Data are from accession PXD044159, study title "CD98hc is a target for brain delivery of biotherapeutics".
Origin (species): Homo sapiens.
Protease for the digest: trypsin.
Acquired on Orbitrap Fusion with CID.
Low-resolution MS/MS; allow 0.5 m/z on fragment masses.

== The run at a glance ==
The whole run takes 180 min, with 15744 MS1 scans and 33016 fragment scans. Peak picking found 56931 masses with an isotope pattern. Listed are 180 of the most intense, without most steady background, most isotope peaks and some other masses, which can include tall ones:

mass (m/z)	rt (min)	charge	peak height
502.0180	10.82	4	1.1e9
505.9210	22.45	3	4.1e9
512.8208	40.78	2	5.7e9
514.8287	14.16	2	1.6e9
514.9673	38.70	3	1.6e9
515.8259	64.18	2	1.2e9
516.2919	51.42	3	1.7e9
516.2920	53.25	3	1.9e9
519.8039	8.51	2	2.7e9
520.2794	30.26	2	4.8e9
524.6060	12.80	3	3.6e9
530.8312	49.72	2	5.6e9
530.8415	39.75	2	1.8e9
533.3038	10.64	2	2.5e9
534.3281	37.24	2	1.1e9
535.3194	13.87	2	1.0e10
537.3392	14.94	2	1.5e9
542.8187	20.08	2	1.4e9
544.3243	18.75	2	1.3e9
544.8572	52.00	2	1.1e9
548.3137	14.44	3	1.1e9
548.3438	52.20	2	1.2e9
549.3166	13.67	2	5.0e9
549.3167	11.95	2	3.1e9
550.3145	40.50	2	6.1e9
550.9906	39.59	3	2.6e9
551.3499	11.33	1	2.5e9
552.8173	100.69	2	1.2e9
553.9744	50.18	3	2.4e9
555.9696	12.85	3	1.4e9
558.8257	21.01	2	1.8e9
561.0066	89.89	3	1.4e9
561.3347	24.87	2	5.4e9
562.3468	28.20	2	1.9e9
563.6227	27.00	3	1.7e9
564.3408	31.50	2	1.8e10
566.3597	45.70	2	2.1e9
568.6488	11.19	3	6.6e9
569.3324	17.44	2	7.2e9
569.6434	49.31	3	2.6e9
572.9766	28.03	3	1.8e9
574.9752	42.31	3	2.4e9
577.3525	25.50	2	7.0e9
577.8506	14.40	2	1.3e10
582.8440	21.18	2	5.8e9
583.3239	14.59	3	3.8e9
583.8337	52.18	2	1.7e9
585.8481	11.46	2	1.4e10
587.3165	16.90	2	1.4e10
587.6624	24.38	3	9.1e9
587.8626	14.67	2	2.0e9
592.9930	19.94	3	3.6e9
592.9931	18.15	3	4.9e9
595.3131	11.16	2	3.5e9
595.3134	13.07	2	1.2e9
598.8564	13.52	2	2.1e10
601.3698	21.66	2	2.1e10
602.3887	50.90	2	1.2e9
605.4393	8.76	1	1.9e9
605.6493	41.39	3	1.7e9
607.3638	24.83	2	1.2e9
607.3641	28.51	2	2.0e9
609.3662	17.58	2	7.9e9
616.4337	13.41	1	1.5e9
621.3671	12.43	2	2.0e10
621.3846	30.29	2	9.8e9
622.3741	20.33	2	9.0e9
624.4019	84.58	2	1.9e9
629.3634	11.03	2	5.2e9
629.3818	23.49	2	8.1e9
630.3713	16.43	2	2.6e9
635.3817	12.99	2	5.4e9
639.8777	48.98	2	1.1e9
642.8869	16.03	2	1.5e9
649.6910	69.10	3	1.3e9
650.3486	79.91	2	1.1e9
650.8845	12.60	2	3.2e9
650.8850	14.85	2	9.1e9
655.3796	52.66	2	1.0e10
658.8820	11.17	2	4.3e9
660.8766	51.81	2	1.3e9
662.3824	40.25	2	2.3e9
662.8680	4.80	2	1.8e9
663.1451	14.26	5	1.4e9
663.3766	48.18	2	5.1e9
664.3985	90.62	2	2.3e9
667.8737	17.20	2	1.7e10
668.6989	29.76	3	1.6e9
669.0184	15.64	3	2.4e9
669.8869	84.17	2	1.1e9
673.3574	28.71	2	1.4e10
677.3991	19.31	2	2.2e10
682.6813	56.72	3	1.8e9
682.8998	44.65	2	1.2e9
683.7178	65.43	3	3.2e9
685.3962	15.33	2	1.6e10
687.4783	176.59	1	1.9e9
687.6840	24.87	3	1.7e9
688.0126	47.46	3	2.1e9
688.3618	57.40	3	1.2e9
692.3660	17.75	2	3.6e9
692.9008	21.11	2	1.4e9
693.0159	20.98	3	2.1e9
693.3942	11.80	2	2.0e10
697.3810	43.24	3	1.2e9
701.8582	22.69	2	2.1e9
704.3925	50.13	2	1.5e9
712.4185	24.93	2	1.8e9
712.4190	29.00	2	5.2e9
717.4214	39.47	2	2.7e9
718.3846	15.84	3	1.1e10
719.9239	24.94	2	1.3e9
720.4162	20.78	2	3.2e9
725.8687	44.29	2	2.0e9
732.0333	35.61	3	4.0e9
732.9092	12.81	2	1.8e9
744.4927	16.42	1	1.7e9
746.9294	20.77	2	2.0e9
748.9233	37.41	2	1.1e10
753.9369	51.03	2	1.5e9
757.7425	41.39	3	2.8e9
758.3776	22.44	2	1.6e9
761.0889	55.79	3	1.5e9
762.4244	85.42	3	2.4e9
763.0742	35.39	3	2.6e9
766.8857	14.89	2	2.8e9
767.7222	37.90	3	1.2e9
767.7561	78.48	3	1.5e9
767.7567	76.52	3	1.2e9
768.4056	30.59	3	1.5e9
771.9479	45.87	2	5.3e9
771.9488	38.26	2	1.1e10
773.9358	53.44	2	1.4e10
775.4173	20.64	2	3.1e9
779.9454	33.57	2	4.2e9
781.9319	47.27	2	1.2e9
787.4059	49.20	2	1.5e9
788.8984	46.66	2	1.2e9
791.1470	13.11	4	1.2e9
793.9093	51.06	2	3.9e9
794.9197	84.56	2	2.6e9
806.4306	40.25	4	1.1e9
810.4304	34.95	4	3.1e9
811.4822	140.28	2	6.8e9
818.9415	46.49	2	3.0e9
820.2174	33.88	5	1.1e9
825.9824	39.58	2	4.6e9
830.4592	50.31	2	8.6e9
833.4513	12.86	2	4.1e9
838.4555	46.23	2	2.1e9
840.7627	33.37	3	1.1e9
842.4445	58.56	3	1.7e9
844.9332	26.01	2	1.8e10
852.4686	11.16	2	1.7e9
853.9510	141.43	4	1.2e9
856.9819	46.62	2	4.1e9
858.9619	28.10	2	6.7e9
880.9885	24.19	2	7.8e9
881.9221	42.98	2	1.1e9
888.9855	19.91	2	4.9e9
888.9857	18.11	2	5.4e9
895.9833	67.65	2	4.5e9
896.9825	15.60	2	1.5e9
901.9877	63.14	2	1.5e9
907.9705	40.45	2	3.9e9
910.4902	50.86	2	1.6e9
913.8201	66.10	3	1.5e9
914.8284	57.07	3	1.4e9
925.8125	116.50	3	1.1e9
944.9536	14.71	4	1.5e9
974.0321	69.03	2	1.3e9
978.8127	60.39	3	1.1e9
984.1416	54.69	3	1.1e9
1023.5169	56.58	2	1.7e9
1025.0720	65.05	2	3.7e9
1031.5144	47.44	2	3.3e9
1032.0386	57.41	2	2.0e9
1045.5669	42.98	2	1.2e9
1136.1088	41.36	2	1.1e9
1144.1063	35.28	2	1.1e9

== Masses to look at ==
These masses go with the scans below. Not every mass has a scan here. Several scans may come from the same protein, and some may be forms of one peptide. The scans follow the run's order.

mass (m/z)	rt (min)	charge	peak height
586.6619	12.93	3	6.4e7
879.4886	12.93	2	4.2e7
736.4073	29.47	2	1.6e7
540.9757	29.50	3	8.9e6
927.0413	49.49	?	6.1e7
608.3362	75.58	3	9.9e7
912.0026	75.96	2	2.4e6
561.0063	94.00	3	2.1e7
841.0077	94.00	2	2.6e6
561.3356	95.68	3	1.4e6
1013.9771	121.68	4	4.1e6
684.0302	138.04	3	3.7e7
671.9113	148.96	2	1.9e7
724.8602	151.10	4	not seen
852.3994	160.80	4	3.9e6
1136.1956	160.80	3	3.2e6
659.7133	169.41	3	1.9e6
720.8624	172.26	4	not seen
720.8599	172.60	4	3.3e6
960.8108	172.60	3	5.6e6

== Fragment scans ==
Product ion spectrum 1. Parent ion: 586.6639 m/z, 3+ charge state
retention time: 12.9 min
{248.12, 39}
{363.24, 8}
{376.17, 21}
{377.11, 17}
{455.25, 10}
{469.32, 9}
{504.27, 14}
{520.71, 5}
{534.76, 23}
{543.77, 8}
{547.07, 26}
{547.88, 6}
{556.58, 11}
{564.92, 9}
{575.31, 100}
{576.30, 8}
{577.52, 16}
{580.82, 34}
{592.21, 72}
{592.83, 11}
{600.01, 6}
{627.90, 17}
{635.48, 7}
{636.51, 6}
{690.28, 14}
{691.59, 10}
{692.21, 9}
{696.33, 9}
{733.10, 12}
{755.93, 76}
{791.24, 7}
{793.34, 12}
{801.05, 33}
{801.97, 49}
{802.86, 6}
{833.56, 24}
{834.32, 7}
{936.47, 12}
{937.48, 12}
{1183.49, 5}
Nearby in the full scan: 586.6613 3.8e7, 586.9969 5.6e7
Assigned peaks:
| m/z | ion |
|---|---|
| 376.17 | y1 |
| 504.27 | y2 |
| 575.31 | y3 |
| 690.28 | y4 |
| 696.33 | y10++ |
| 937.48 | b6 |
| 469.32 | b6++ |
| 534.76 | b7++ |
| 1183.49 | b8 |
| 592.21 | b8++ |
| 627.90 | b9++ |
| 692.21 | b10++ |
| 580.82 | precursor-H2O+++ |
| 576.30 | y3 isotope |
Putative peptide: [+229.1629]-HRTEALMDAQK[+229.1629] (confidence 99%)

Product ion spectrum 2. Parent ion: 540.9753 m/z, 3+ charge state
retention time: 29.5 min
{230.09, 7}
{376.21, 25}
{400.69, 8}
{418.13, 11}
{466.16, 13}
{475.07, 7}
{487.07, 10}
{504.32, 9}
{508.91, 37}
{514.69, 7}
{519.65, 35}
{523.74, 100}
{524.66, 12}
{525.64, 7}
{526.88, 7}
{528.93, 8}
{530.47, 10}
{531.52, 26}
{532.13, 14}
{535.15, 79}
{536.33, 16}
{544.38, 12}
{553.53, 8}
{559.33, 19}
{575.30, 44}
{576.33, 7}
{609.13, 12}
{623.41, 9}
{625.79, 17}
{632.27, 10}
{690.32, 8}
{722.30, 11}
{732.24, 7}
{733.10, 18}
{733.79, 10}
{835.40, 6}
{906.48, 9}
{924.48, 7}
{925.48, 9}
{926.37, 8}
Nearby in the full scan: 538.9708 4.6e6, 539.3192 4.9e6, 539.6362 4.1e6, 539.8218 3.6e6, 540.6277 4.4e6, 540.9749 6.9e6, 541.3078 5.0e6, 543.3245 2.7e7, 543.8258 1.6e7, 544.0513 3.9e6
Compared with scan 1, this peptide measures about 137.07 Da lighter. Recurring here: scan 1's y1, y2, y3 and y4. Shifted by that mass, divided by the ion's charge: that scan's b6++ to 400.69 (b5++ here), b7++ to 466.16 (b6++ here), b8++ to 523.74 (b7++ here), b10++ to 623.41 (b9++ here).
Assigned peaks:
| m/z | ion |
|---|---|
| 376.21 | y1 |
| 504.32 | y2 |
| 575.30 | y3 |
| 690.32 | y4 |
| 400.69 | b5++ |
| 466.16 | b6++ |
| 523.74 | b7++ |
| 623.41 | b9++ |
| 514.69 | b7-H2O++ |
| 535.15 | precursor-H2O+++ |
| 576.33 | y3 isotope |
Putative peptide: [+229.1629]-RTEALMDAQK[+229.1629] (confidence 99%)

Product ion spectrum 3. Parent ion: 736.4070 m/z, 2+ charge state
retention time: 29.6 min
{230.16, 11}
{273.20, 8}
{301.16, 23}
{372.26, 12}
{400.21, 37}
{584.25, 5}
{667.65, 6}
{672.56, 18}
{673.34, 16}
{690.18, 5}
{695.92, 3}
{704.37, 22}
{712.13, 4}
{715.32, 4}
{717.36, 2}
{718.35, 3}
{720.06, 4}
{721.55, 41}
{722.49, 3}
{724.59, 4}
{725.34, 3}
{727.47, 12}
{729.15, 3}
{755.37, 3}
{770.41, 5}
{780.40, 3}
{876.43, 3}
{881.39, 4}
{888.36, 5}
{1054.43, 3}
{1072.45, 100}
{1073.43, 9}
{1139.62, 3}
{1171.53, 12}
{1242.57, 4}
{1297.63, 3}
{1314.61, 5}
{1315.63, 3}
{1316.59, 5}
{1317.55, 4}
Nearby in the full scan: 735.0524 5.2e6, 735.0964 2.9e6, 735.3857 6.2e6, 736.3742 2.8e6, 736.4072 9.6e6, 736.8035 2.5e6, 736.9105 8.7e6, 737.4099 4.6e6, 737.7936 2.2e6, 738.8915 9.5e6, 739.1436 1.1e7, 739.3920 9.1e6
Assigned peaks:
| m/z | ion |
|---|---|
| 888.36 | y9 |
| 1072.45 | y11 |
| 1171.53 | y12 |
| 301.16 | b1 |
| 400.21 | b2 |
| 584.25 | b4 |
| 780.40 | b6 |
| 1139.62 | b10 |
| 1297.63 | b12 |
| 1054.43 | y11-H2O |
| 273.20 | a1 |
| 372.26 | a2 |
| 727.47 | precursor-H2O++ |
| 1073.43 | y11 isotope |
Putative peptide: [+229.1629]-AVPSPVSNSASAR (confidence 99%)

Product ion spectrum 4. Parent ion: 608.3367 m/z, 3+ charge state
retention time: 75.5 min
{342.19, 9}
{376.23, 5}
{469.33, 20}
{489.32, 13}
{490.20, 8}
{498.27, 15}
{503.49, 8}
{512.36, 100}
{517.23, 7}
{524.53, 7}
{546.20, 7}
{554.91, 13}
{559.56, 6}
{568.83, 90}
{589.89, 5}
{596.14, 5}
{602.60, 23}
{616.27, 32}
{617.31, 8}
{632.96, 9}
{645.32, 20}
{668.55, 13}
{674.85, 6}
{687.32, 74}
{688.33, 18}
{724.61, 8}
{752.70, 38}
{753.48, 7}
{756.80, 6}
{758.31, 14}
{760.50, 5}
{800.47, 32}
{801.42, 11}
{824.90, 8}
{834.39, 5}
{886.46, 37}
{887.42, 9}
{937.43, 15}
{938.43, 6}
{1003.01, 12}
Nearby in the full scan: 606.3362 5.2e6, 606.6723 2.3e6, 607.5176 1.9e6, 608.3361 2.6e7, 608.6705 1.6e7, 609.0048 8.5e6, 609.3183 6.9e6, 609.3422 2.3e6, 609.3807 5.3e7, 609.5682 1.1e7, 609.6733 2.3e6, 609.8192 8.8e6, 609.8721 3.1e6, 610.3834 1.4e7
Assigned peaks:
| m/z | ion |
|---|---|
| 616.27 | y6 |
| 687.32 | y7 |
| 800.47 | y8 |
| 937.43 | y9 |
| 469.33 | y9++ |
| 589.89 | y11++ |
| 517.23 | b3 |
| 645.32 | b4 |
| 758.31 | b5 |
| 886.46 | b6 |
| 512.36 | b7++ |
| 568.83 | b8++ |
| 632.96 | b10++ |
| 668.55 | b11++ |
| 760.50 | b13++ |
| 824.90 | b14++ |
| 489.32 | a3 |
| 602.60 | precursor-H2O+++ |
| 688.33 | y7 isotope |
| 801.42 | y8 isotope |
| 887.42 | b6 isotope |
| 938.43 | y9 isotope |
Putative peptide: [+229.1629]-SAEQIQHLAGAIAER (confidence 99%)

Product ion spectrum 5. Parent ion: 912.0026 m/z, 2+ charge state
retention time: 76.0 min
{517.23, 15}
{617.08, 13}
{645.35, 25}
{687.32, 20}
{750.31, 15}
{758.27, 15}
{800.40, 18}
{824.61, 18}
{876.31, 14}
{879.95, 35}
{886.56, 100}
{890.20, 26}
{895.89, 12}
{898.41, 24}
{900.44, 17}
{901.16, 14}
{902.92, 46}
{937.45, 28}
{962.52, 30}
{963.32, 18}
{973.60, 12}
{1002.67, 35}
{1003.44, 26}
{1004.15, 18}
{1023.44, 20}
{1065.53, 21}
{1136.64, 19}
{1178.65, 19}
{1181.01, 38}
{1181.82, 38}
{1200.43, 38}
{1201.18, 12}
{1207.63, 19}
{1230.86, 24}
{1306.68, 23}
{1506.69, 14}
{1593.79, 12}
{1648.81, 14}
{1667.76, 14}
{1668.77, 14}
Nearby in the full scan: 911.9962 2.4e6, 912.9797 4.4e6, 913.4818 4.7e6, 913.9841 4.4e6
Same neutral mass as scan 4, at another charge and at about the same time. Recurring here: that scan's b3, b4, b5, b6, y7, y8 and y9.
Assigned peaks:
| m/z | ion |
|---|---|
| 687.32 | y7 |
| 800.40 | y8 |
| 937.45 | y9 |
| 1065.53 | y10 |
| 1178.65 | y11 |
| 1306.68 | y12 |
| 1506.69 | y14 |
| 517.23 | b3 |
| 645.35 | b4 |
| 758.27 | b5 |
| 886.56 | b6 |
| 1023.44 | b7 |
| 1136.64 | b8 |
| 1207.63 | b9 |
| 1648.81 | b14 |
| 902.92 | precursor-H2O++ |
Putative peptide: [+229.1629]-SAEQIQHLAGAIAER (confidence 99%)

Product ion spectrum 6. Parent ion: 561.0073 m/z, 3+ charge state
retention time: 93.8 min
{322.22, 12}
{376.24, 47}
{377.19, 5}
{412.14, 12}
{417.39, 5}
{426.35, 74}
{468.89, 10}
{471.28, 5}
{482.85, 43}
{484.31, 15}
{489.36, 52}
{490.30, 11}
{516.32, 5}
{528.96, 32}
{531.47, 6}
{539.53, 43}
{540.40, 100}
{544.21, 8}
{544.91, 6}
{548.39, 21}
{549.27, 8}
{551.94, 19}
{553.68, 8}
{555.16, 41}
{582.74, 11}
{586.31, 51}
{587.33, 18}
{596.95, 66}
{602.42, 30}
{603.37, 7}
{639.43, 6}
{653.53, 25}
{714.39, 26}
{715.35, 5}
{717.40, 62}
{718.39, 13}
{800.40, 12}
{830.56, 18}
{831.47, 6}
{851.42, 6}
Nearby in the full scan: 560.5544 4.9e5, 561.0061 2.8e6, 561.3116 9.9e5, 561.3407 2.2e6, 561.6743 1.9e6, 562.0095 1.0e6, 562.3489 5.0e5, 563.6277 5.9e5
Assigned peaks:
| m/z | ion |
|---|---|
| 376.24 | y1 |
| 489.36 | y2 |
| 602.42 | y3 |
| 717.40 | y4 |
| 830.56 | y5 |
| 484.31 | y6++ |
| 548.39 | y7++ |
| 586.31 | b3 |
| 714.39 | b4 |
| 851.42 | b5 |
| 426.35 | b5++ |
| 482.85 | b6++ |
| 540.40 | b7++ |
| 596.95 | b8++ |
| 417.39 | b5-H2O++ |
| 653.53 | b9++ or y9-H2O++ |
| 555.16 | precursor-H2O+++ |
| 377.19 | y1 isotope |
| 490.30 | y2 isotope |
| 587.33 | b3 isotope |
| 603.37 | y3 isotope |
| 715.35 | b4 isotope |
| 718.39 | y4 isotope |
| 831.47 | y5 isotope |
Putative peptide: [+229.1629]-QLDQHLDLLK[+229.1629] (confidence 99%)

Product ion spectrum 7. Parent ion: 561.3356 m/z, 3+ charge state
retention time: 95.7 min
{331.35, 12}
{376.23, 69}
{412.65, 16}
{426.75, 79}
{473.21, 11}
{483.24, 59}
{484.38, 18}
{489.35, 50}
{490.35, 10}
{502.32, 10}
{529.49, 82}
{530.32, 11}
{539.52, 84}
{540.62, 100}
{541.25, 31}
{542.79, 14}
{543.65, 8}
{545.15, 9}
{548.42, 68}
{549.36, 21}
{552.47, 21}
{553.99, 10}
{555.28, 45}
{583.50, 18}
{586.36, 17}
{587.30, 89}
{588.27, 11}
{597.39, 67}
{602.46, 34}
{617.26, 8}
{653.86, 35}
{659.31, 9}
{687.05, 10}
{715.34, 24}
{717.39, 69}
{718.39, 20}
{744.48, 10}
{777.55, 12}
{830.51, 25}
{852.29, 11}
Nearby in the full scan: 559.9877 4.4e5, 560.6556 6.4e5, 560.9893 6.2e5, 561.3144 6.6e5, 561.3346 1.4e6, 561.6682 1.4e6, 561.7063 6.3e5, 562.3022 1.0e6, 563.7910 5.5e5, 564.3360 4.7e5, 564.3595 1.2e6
Compared with scan 6, this peptide measures about 0.98 Da heavier. The peaks in common include that scan's b7++, b8++, y1, y2, y3, y4, y5 and y7++.
Assigned peaks:
| m/z | ion |
|---|---|
| 376.23 | y1 |
| 489.35 | y2 |
| 602.46 | y3 |
| 717.39 | y4 |
| 830.51 | y5 |
| 548.42 | y7++ |
| 587.30 | b3 |
| 715.34 | b4 |
| 852.29 | b5 |
| 426.75 | b5++ |
| 483.24 | b6++ |
| 540.62 | b7++ |
| 597.39 | b8++ |
| 653.86 | b9++ |
| 555.28 | precursor-H2O+++ |
| 490.35 | y2 isotope |
| 588.27 | b3 isotope |
| 718.39 | y4 isotope |
Putative peptide: [+229.1629]-Q[+0.9840]LDQHLDLLK[+229.1629] (confidence 65%); alternatively [+229.1629]-QLDQ[+0.9840]HLDLLK[+229.1629] (confidence 30%)
Positional isomers that this scan does not fully resolve.

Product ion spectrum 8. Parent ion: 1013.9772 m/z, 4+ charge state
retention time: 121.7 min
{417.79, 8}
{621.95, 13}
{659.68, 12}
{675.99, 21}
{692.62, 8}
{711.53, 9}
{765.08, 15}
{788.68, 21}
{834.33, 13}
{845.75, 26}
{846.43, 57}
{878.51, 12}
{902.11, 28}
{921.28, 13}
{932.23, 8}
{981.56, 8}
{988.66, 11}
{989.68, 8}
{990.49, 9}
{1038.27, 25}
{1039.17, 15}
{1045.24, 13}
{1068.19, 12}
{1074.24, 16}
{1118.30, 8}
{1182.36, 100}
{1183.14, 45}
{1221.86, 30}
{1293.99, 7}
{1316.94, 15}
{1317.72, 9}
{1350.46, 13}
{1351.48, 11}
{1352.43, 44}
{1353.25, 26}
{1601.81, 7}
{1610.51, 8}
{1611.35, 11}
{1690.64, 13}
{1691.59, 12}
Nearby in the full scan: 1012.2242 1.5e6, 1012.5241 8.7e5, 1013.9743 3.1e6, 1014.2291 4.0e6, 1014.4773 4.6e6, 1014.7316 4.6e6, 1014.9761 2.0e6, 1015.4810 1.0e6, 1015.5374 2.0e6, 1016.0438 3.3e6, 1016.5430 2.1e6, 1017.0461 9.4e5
Assigned peaks:
| m/z | ion |
|---|---|
| 834.33 | y8 |
| 417.79 | y8++ |
| 921.28 | y9 |
| 1350.46 | y13 |
| 675.99 | y13++ |
| 1690.64 | y17 |
| 845.75 | y17++ |
| 932.23 | b15++ |
| 988.66 | b16++ |
| 1038.27 | b17++ |
| 1118.30 | b18++ |
| 765.08 | b19+++ |
| 1182.36 | b20++ |
| 788.68 | b20+++ |
| 1316.94 | b23++ |
| 1352.43 | b24++ |
| 902.11 | b24+++ |
| 1610.51 | b29++ |
| 1293.99 | b36+++ |
| 711.53 | y14++ or a5 |
| 1351.48 | y13 isotope |
| 1691.59 | y17 isotope |
Putative peptide: [+229.1629]-LSAHTHTLSLTDINELVC[+57.0215]GAPGDAPC[+57.0215]ATSPC[+57.0215]GGAGC[+57.0215]R (confidence 90%)

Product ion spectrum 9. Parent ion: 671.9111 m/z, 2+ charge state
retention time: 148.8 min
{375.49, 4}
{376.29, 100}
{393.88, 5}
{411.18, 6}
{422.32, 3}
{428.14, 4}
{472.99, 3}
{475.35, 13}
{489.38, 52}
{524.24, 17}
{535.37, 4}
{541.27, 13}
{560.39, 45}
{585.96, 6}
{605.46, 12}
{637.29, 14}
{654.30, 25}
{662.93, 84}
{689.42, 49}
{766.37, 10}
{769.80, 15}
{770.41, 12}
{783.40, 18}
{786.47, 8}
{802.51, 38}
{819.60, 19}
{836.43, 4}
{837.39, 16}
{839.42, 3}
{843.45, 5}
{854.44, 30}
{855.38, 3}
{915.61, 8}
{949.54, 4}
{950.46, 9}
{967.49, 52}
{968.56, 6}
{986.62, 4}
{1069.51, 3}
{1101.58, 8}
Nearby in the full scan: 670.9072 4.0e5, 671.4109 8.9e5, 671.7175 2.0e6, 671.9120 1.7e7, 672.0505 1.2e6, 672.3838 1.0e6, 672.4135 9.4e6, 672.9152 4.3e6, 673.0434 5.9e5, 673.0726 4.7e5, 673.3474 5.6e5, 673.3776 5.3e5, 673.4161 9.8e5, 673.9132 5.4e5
Assigned peaks:
| m/z | ion |
|---|---|
| 376.29 | y1 |
| 489.38 | y2 |
| 560.39 | y3 |
| 689.42 | y4 |
| 802.51 | y5 |
| 915.61 | y6 |
| 986.62 | y7 |
| 1101.58 | y8 |
| 428.14 | b4 |
| 541.27 | b5 |
| 654.30 | b6 |
| 783.40 | b7 |
| 854.44 | b8 |
| 967.49 | b9 |
| 411.18 | b4-NH3 |
| 524.24 | b5-NH3 |
| 637.29 | b6-NH3 |
| 766.37 | b7-NH3 |
| 836.43 | b8-H2O |
| 837.39 | b8-NH3 |
| 949.54 | b9-H2O |
| 950.46 | b9-NH3 |
| 662.93 | precursor-H2O++ |
| 855.38 | b8 isotope |
Putative peptide: QLDALLEALK[+229.1629] (confidence 99%)

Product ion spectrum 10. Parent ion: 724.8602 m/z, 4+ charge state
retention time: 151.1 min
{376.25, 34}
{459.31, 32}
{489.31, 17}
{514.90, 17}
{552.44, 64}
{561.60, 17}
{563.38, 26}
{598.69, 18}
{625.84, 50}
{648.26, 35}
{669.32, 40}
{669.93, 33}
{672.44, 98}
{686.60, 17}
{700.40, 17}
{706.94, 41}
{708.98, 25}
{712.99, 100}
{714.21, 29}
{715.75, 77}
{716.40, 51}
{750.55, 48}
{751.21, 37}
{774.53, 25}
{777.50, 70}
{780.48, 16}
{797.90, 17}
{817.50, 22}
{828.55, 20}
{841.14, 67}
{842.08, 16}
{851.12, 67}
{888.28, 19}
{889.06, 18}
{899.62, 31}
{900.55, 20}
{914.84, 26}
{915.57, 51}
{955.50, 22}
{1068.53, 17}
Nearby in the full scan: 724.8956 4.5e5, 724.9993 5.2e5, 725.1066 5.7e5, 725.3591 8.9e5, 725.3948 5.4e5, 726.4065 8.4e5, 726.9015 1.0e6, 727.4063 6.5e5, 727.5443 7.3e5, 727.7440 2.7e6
Assigned peaks:
| m/z | ion |
|---|---|
| 376.25 | y1 |
| 459.31 | y5++ |
| 625.84 | y7++ |
| 669.32 | y8++ |
| 712.99 | y9++ |
| 777.50 | y10++ |
| 851.12 | y11++ |
| 914.84 | y13++ |
| 648.26 | y14+++ |
| 700.40 | y16+++ |
| 955.50 | b9 |
| 1068.53 | b10 |
| 563.38 | b11++ |
| 598.69 | b12++ |
| 672.44 | b13++ |
| 780.48 | y4 or b15++ |
Putative peptide: AQELQQTGVLGAFESSFWHM[+15.9949]QEK[+229.1629] (confidence 99%)

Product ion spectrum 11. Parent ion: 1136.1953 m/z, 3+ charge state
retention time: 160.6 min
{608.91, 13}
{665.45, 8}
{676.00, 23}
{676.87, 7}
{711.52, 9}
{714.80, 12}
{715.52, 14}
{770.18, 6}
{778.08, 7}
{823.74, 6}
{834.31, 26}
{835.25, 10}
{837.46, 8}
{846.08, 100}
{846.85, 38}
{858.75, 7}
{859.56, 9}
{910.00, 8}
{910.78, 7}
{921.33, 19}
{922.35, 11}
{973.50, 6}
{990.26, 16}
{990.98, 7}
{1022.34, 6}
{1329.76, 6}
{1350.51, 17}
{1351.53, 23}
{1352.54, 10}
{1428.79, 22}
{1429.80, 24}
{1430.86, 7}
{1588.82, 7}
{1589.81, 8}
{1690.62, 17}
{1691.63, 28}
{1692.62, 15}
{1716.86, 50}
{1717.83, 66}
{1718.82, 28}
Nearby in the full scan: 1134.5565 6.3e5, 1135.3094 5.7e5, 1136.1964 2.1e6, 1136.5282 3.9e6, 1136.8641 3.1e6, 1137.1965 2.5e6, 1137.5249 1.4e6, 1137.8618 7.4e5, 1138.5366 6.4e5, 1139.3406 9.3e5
Compared with scan 8, this peptide measures about 646.32 Da lighter. The peaks in common include that scan's y8, y9, y13, y13++, y17 and y17++. Moved by the same mass, divided by the ion's charge: that scan's b15++ to 608.91 (b9++ here), b16++ to 665.45 (b10++ here).
Assigned peaks:
| m/z | ion |
|---|---|
| 834.31 | y8 |
| 921.33 | y9 |
| 1022.34 | y10 |
| 1350.51 | y13 |
| 676.00 | y13++ |
| 711.52 | y14++ |
| 1690.62 | y17 |
| 846.08 | y17++ |
| 910.00 | y19++ |
| 990.26 | y20++ |
| 973.50 | b7 |
| 608.91 | b9++ |
| 1329.76 | b10 |
| 665.45 | b10++ |
| 1428.79 | b11 |
| 1588.82 | b12 |
| 1716.86 | b14 |
| 1429.80 | y28-H2O++ |
| 835.25 | y8 isotope |
| 922.35 | y9 isotope |
| 1589.81 | b12 isotope |
| 1717.83 | b14 isotope |
Putative peptide: [+229.1629]-TLSLTDINELVC[+57.0215]GAPGDAPC[+57.0215]ATSPC[+57.0215]GGAGC[+57.0215]R (confidence 90%)

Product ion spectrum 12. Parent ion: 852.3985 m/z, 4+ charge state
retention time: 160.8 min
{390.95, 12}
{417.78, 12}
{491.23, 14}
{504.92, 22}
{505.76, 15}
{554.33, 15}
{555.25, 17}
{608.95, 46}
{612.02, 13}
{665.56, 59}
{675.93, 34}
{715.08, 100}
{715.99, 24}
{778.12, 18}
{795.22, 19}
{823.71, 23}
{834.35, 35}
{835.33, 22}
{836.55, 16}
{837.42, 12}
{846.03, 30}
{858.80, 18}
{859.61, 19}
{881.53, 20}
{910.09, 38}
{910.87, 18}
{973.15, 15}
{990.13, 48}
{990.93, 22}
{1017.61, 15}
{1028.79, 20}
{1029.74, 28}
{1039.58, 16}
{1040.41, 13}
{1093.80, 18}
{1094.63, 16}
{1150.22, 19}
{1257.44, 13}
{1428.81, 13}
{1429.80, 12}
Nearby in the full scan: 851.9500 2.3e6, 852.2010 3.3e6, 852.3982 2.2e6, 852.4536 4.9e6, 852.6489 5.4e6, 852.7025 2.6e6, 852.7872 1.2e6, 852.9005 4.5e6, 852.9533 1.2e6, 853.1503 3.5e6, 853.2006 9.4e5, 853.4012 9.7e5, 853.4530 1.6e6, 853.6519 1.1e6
Same neutral mass as scan 11, at another charge and at about the same time. Recurring here: that scan's b9++, b10++, b11, y8, y13++, y17++, y19++ and y20++.
Assigned peaks:
| m/z | ion |
|---|---|
| 834.35 | y8 |
| 417.78 | y8++ |
| 675.93 | y13++ |
| 846.03 | y17++ |
| 881.53 | y18++ |
| 910.09 | y19++ |
| 990.13 | y20++ |
| 1039.58 | y21++ |
| 608.95 | b9++ |
| 665.56 | b10++ |
| 1428.81 | b11 |
| 715.08 | b11++ |
| 835.33 | y8 isotope |
| 1429.80 | b11 isotope |
Putative peptide: [+229.1629]-TLSLTDINELVC[+57.0215]GAPGDAPC[+57.0215]ATSPC[+57.0215]GGAGC[+57.0215]R (confidence 90%)

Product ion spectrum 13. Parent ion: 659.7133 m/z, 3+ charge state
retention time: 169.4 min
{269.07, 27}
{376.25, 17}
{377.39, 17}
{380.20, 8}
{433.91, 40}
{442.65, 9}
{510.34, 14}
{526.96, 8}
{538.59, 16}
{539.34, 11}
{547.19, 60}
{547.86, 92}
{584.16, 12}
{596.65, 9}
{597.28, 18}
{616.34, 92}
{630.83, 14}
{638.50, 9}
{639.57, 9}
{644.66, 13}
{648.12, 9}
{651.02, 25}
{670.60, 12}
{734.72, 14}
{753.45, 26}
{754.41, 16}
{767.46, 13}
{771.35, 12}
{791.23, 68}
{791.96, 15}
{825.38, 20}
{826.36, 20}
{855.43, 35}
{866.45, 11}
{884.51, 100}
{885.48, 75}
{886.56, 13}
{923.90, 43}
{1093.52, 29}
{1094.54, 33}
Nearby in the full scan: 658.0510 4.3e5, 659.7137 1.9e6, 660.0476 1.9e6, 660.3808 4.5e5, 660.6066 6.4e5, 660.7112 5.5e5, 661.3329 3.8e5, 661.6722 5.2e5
Assigned peaks:
| m/z | ion |
|---|---|
| 269.07 | y2 |
| 510.34 | y4 |
| 767.46 | y6 |
| 1093.52 | y10 |
| 547.19 | y10++ |
| 825.38 | y15++ |
| 771.35 | b5 |
| 884.51 | b6 |
| 526.96 | b8++ |
| 670.60 | b11++ |
| 734.72 | b12++ |
| 791.23 | b13++ |
| 855.43 | b14++ |
| 923.90 | b15++ |
| 380.20 | y3-NH3 |
| 753.45 | b5-H2O |
| 866.45 | b6-H2O |
| 638.50 | y5 or y12-H2O++ |
| 754.41 | b5-H2O isotope |
Putative peptide: [+229.1629]-VLELSIPASAEQIQHL (confidence 99%)

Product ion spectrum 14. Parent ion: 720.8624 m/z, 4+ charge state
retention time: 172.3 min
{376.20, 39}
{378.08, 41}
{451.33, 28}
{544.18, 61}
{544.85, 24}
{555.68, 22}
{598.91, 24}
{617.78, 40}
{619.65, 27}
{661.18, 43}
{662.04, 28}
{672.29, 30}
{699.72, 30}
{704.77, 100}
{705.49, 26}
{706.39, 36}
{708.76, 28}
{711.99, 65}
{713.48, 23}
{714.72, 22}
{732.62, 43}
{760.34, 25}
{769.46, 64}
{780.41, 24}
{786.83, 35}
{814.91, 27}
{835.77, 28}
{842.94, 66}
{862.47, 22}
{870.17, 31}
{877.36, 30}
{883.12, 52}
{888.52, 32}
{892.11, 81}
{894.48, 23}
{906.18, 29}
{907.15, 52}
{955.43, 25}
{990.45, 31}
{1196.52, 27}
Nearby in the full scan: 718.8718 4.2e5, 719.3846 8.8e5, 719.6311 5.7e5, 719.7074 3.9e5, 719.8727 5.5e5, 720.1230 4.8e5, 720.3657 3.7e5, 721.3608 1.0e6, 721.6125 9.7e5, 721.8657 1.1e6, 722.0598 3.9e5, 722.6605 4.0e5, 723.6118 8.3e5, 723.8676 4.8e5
Compared with scan 10, the neutral mass is about 15.99 Da lighter. Recurring here: that scan's b9, b12++, b13++ and y1. Moved by the same mass, divided by the ion's charge: scan 10's y5++ to 451.33, y7++ to 617.78, y10++ to 769.46, y11++ to 842.94, y13++ to 907.15.
Assigned peaks:
| m/z | ion |
|---|---|
| 376.20 | y1 |
| 451.33 | y5++ |
| 617.78 | y7++ |
| 769.46 | y10++ |
| 842.94 | y11++ |
| 907.15 | y13++ |
| 894.48 | y21+++ |
| 955.43 | b9 |
| 1196.52 | b12 |
| 598.91 | b12++ |
| 672.29 | b13++ |
| 780.41 | b15++ |
| 990.45 | b18++ |
| 814.91 | b16-H2O++ |
Putative peptide: AQELQQTGVLGAFESSFWHMQEK[+229.1629] (confidence 99%)

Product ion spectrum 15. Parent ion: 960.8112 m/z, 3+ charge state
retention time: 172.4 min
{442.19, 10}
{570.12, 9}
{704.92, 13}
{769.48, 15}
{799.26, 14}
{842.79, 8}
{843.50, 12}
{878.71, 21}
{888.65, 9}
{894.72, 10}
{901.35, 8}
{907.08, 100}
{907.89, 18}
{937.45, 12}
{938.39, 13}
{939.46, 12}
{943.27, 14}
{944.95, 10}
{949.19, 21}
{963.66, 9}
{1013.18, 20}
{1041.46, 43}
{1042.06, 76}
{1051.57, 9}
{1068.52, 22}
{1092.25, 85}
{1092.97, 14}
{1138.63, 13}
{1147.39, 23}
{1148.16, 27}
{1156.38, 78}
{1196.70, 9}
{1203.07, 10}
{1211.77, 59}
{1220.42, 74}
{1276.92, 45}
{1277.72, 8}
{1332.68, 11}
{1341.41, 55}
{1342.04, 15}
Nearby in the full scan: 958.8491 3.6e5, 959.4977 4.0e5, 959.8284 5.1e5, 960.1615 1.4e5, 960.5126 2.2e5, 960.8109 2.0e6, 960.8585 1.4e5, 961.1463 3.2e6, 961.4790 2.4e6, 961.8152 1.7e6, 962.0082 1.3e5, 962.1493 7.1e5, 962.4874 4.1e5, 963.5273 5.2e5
Same neutral mass as scan 14, in a different charge state and at about the same time. Shared peaks include scan 14's b12, y10++, y11++, y13++ and y21+++.
Assigned peaks:
| m/z | ion |
|---|---|
| 901.35 | y5 |
| 704.92 | y9++ |
| 769.48 | y10++ |
| 842.79 | y11++ |
| 878.71 | y12++ |
| 907.08 | y13++ |
| 963.66 | y14++ |
| 1013.18 | y15++ |
| 1041.46 | y16++ |
| 1092.25 | y17++ |
| 1156.38 | y18++ |
| 1220.42 | y19++ |
| 1276.92 | y20++ |
| 1341.41 | y21++ |
| 894.72 | y21+++ |
| 442.19 | b4 |
| 570.12 | b5 |
| 799.26 | b7 |
| 1068.52 | b10 |
| 1196.70 | b12 |
| 938.39 | b9-NH3 |
| 1051.57 | b10-NH3 |
| 888.65 | b17-H2O++ or y21-H2O+++ |
| 937.45 | b9-H2O or y22+++ |
Putative peptide: AQELQQTGVLGAFESSFWHMQEK[+229.1629] (confidence 99%)

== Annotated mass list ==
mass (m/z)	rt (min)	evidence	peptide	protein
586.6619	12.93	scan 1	[+229.1629]-HRTEALMDAQK[+229.1629]	LAMB2
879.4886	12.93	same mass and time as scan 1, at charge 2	[+229.1629]-HRTEALMDAQK[+229.1629]	LAMB2
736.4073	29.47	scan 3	[+229.1629]-AVPSPVSNSASAR	LAMB2
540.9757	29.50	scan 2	[+229.1629]-RTEALMDAQK[+229.1629]	LAMB2
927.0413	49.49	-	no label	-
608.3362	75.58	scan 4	[+229.1629]-SAEQIQHLAGAIAER	LAMB2
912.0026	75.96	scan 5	[+229.1629]-SAEQIQHLAGAIAER	LAMB2
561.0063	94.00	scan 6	[+229.1629]-QLDQHLDLLK[+229.1629]	LAMB2
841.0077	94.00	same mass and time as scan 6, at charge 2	[+229.1629]-QLDQHLDLLK[+229.1629]	LAMB2
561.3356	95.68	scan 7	[+229.1629]-Q[+0.9840]LDQHLDLLK[+229.1629] (site uncertain)	LAMB2
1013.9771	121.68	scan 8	[+229.1629]-LSAHTHTLSLTDINELVC[+57.0215]GAPGDAPC[+57.0215]ATSPC[+57.0215]GGAGC[+57.0215]R	LAMB2
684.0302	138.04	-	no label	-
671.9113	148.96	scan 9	QLDALLEALK[+229.1629]	LAMB2
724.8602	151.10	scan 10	AQELQQTGVLGAFESSFWHM[+15.9949]QEK[+229.1629]	LAMB2
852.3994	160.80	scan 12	[+229.1629]-TLSLTDINELVC[+57.0215]GAPGDAPC[+57.0215]ATSPC[+57.0215]GGAGC[+57.0215]R	LAMB2
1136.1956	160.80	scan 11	[+229.1629]-TLSLTDINELVC[+57.0215]GAPGDAPC[+57.0215]ATSPC[+57.0215]GGAGC[+57.0215]R	LAMB2
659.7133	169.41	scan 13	[+229.1629]-VLELSIPASAEQIQHL	LAMB2
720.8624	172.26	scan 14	AQELQQTGVLGAFESSFWHMQEK[+229.1629]	LAMB2
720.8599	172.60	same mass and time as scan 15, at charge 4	AQELQQTGVLGAFESSFWHMQEK[+229.1629]	LAMB2
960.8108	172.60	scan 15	AQELQQTGVLGAFESSFWHMQEK[+229.1629]	LAMB2

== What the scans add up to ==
- Scans 1, 2, 3, 4, 5, 6, 7, 8, 9, 10, 11, 12, 13, 14 and 15: 10 peptides of Laminin subunit beta-2 (LAMB2, P55268). These scans cover residues 1215-1237, 1313-1322, 1353-1376, 1393-1429, 1540-1562 and 1662-1671 of its 1798 residues.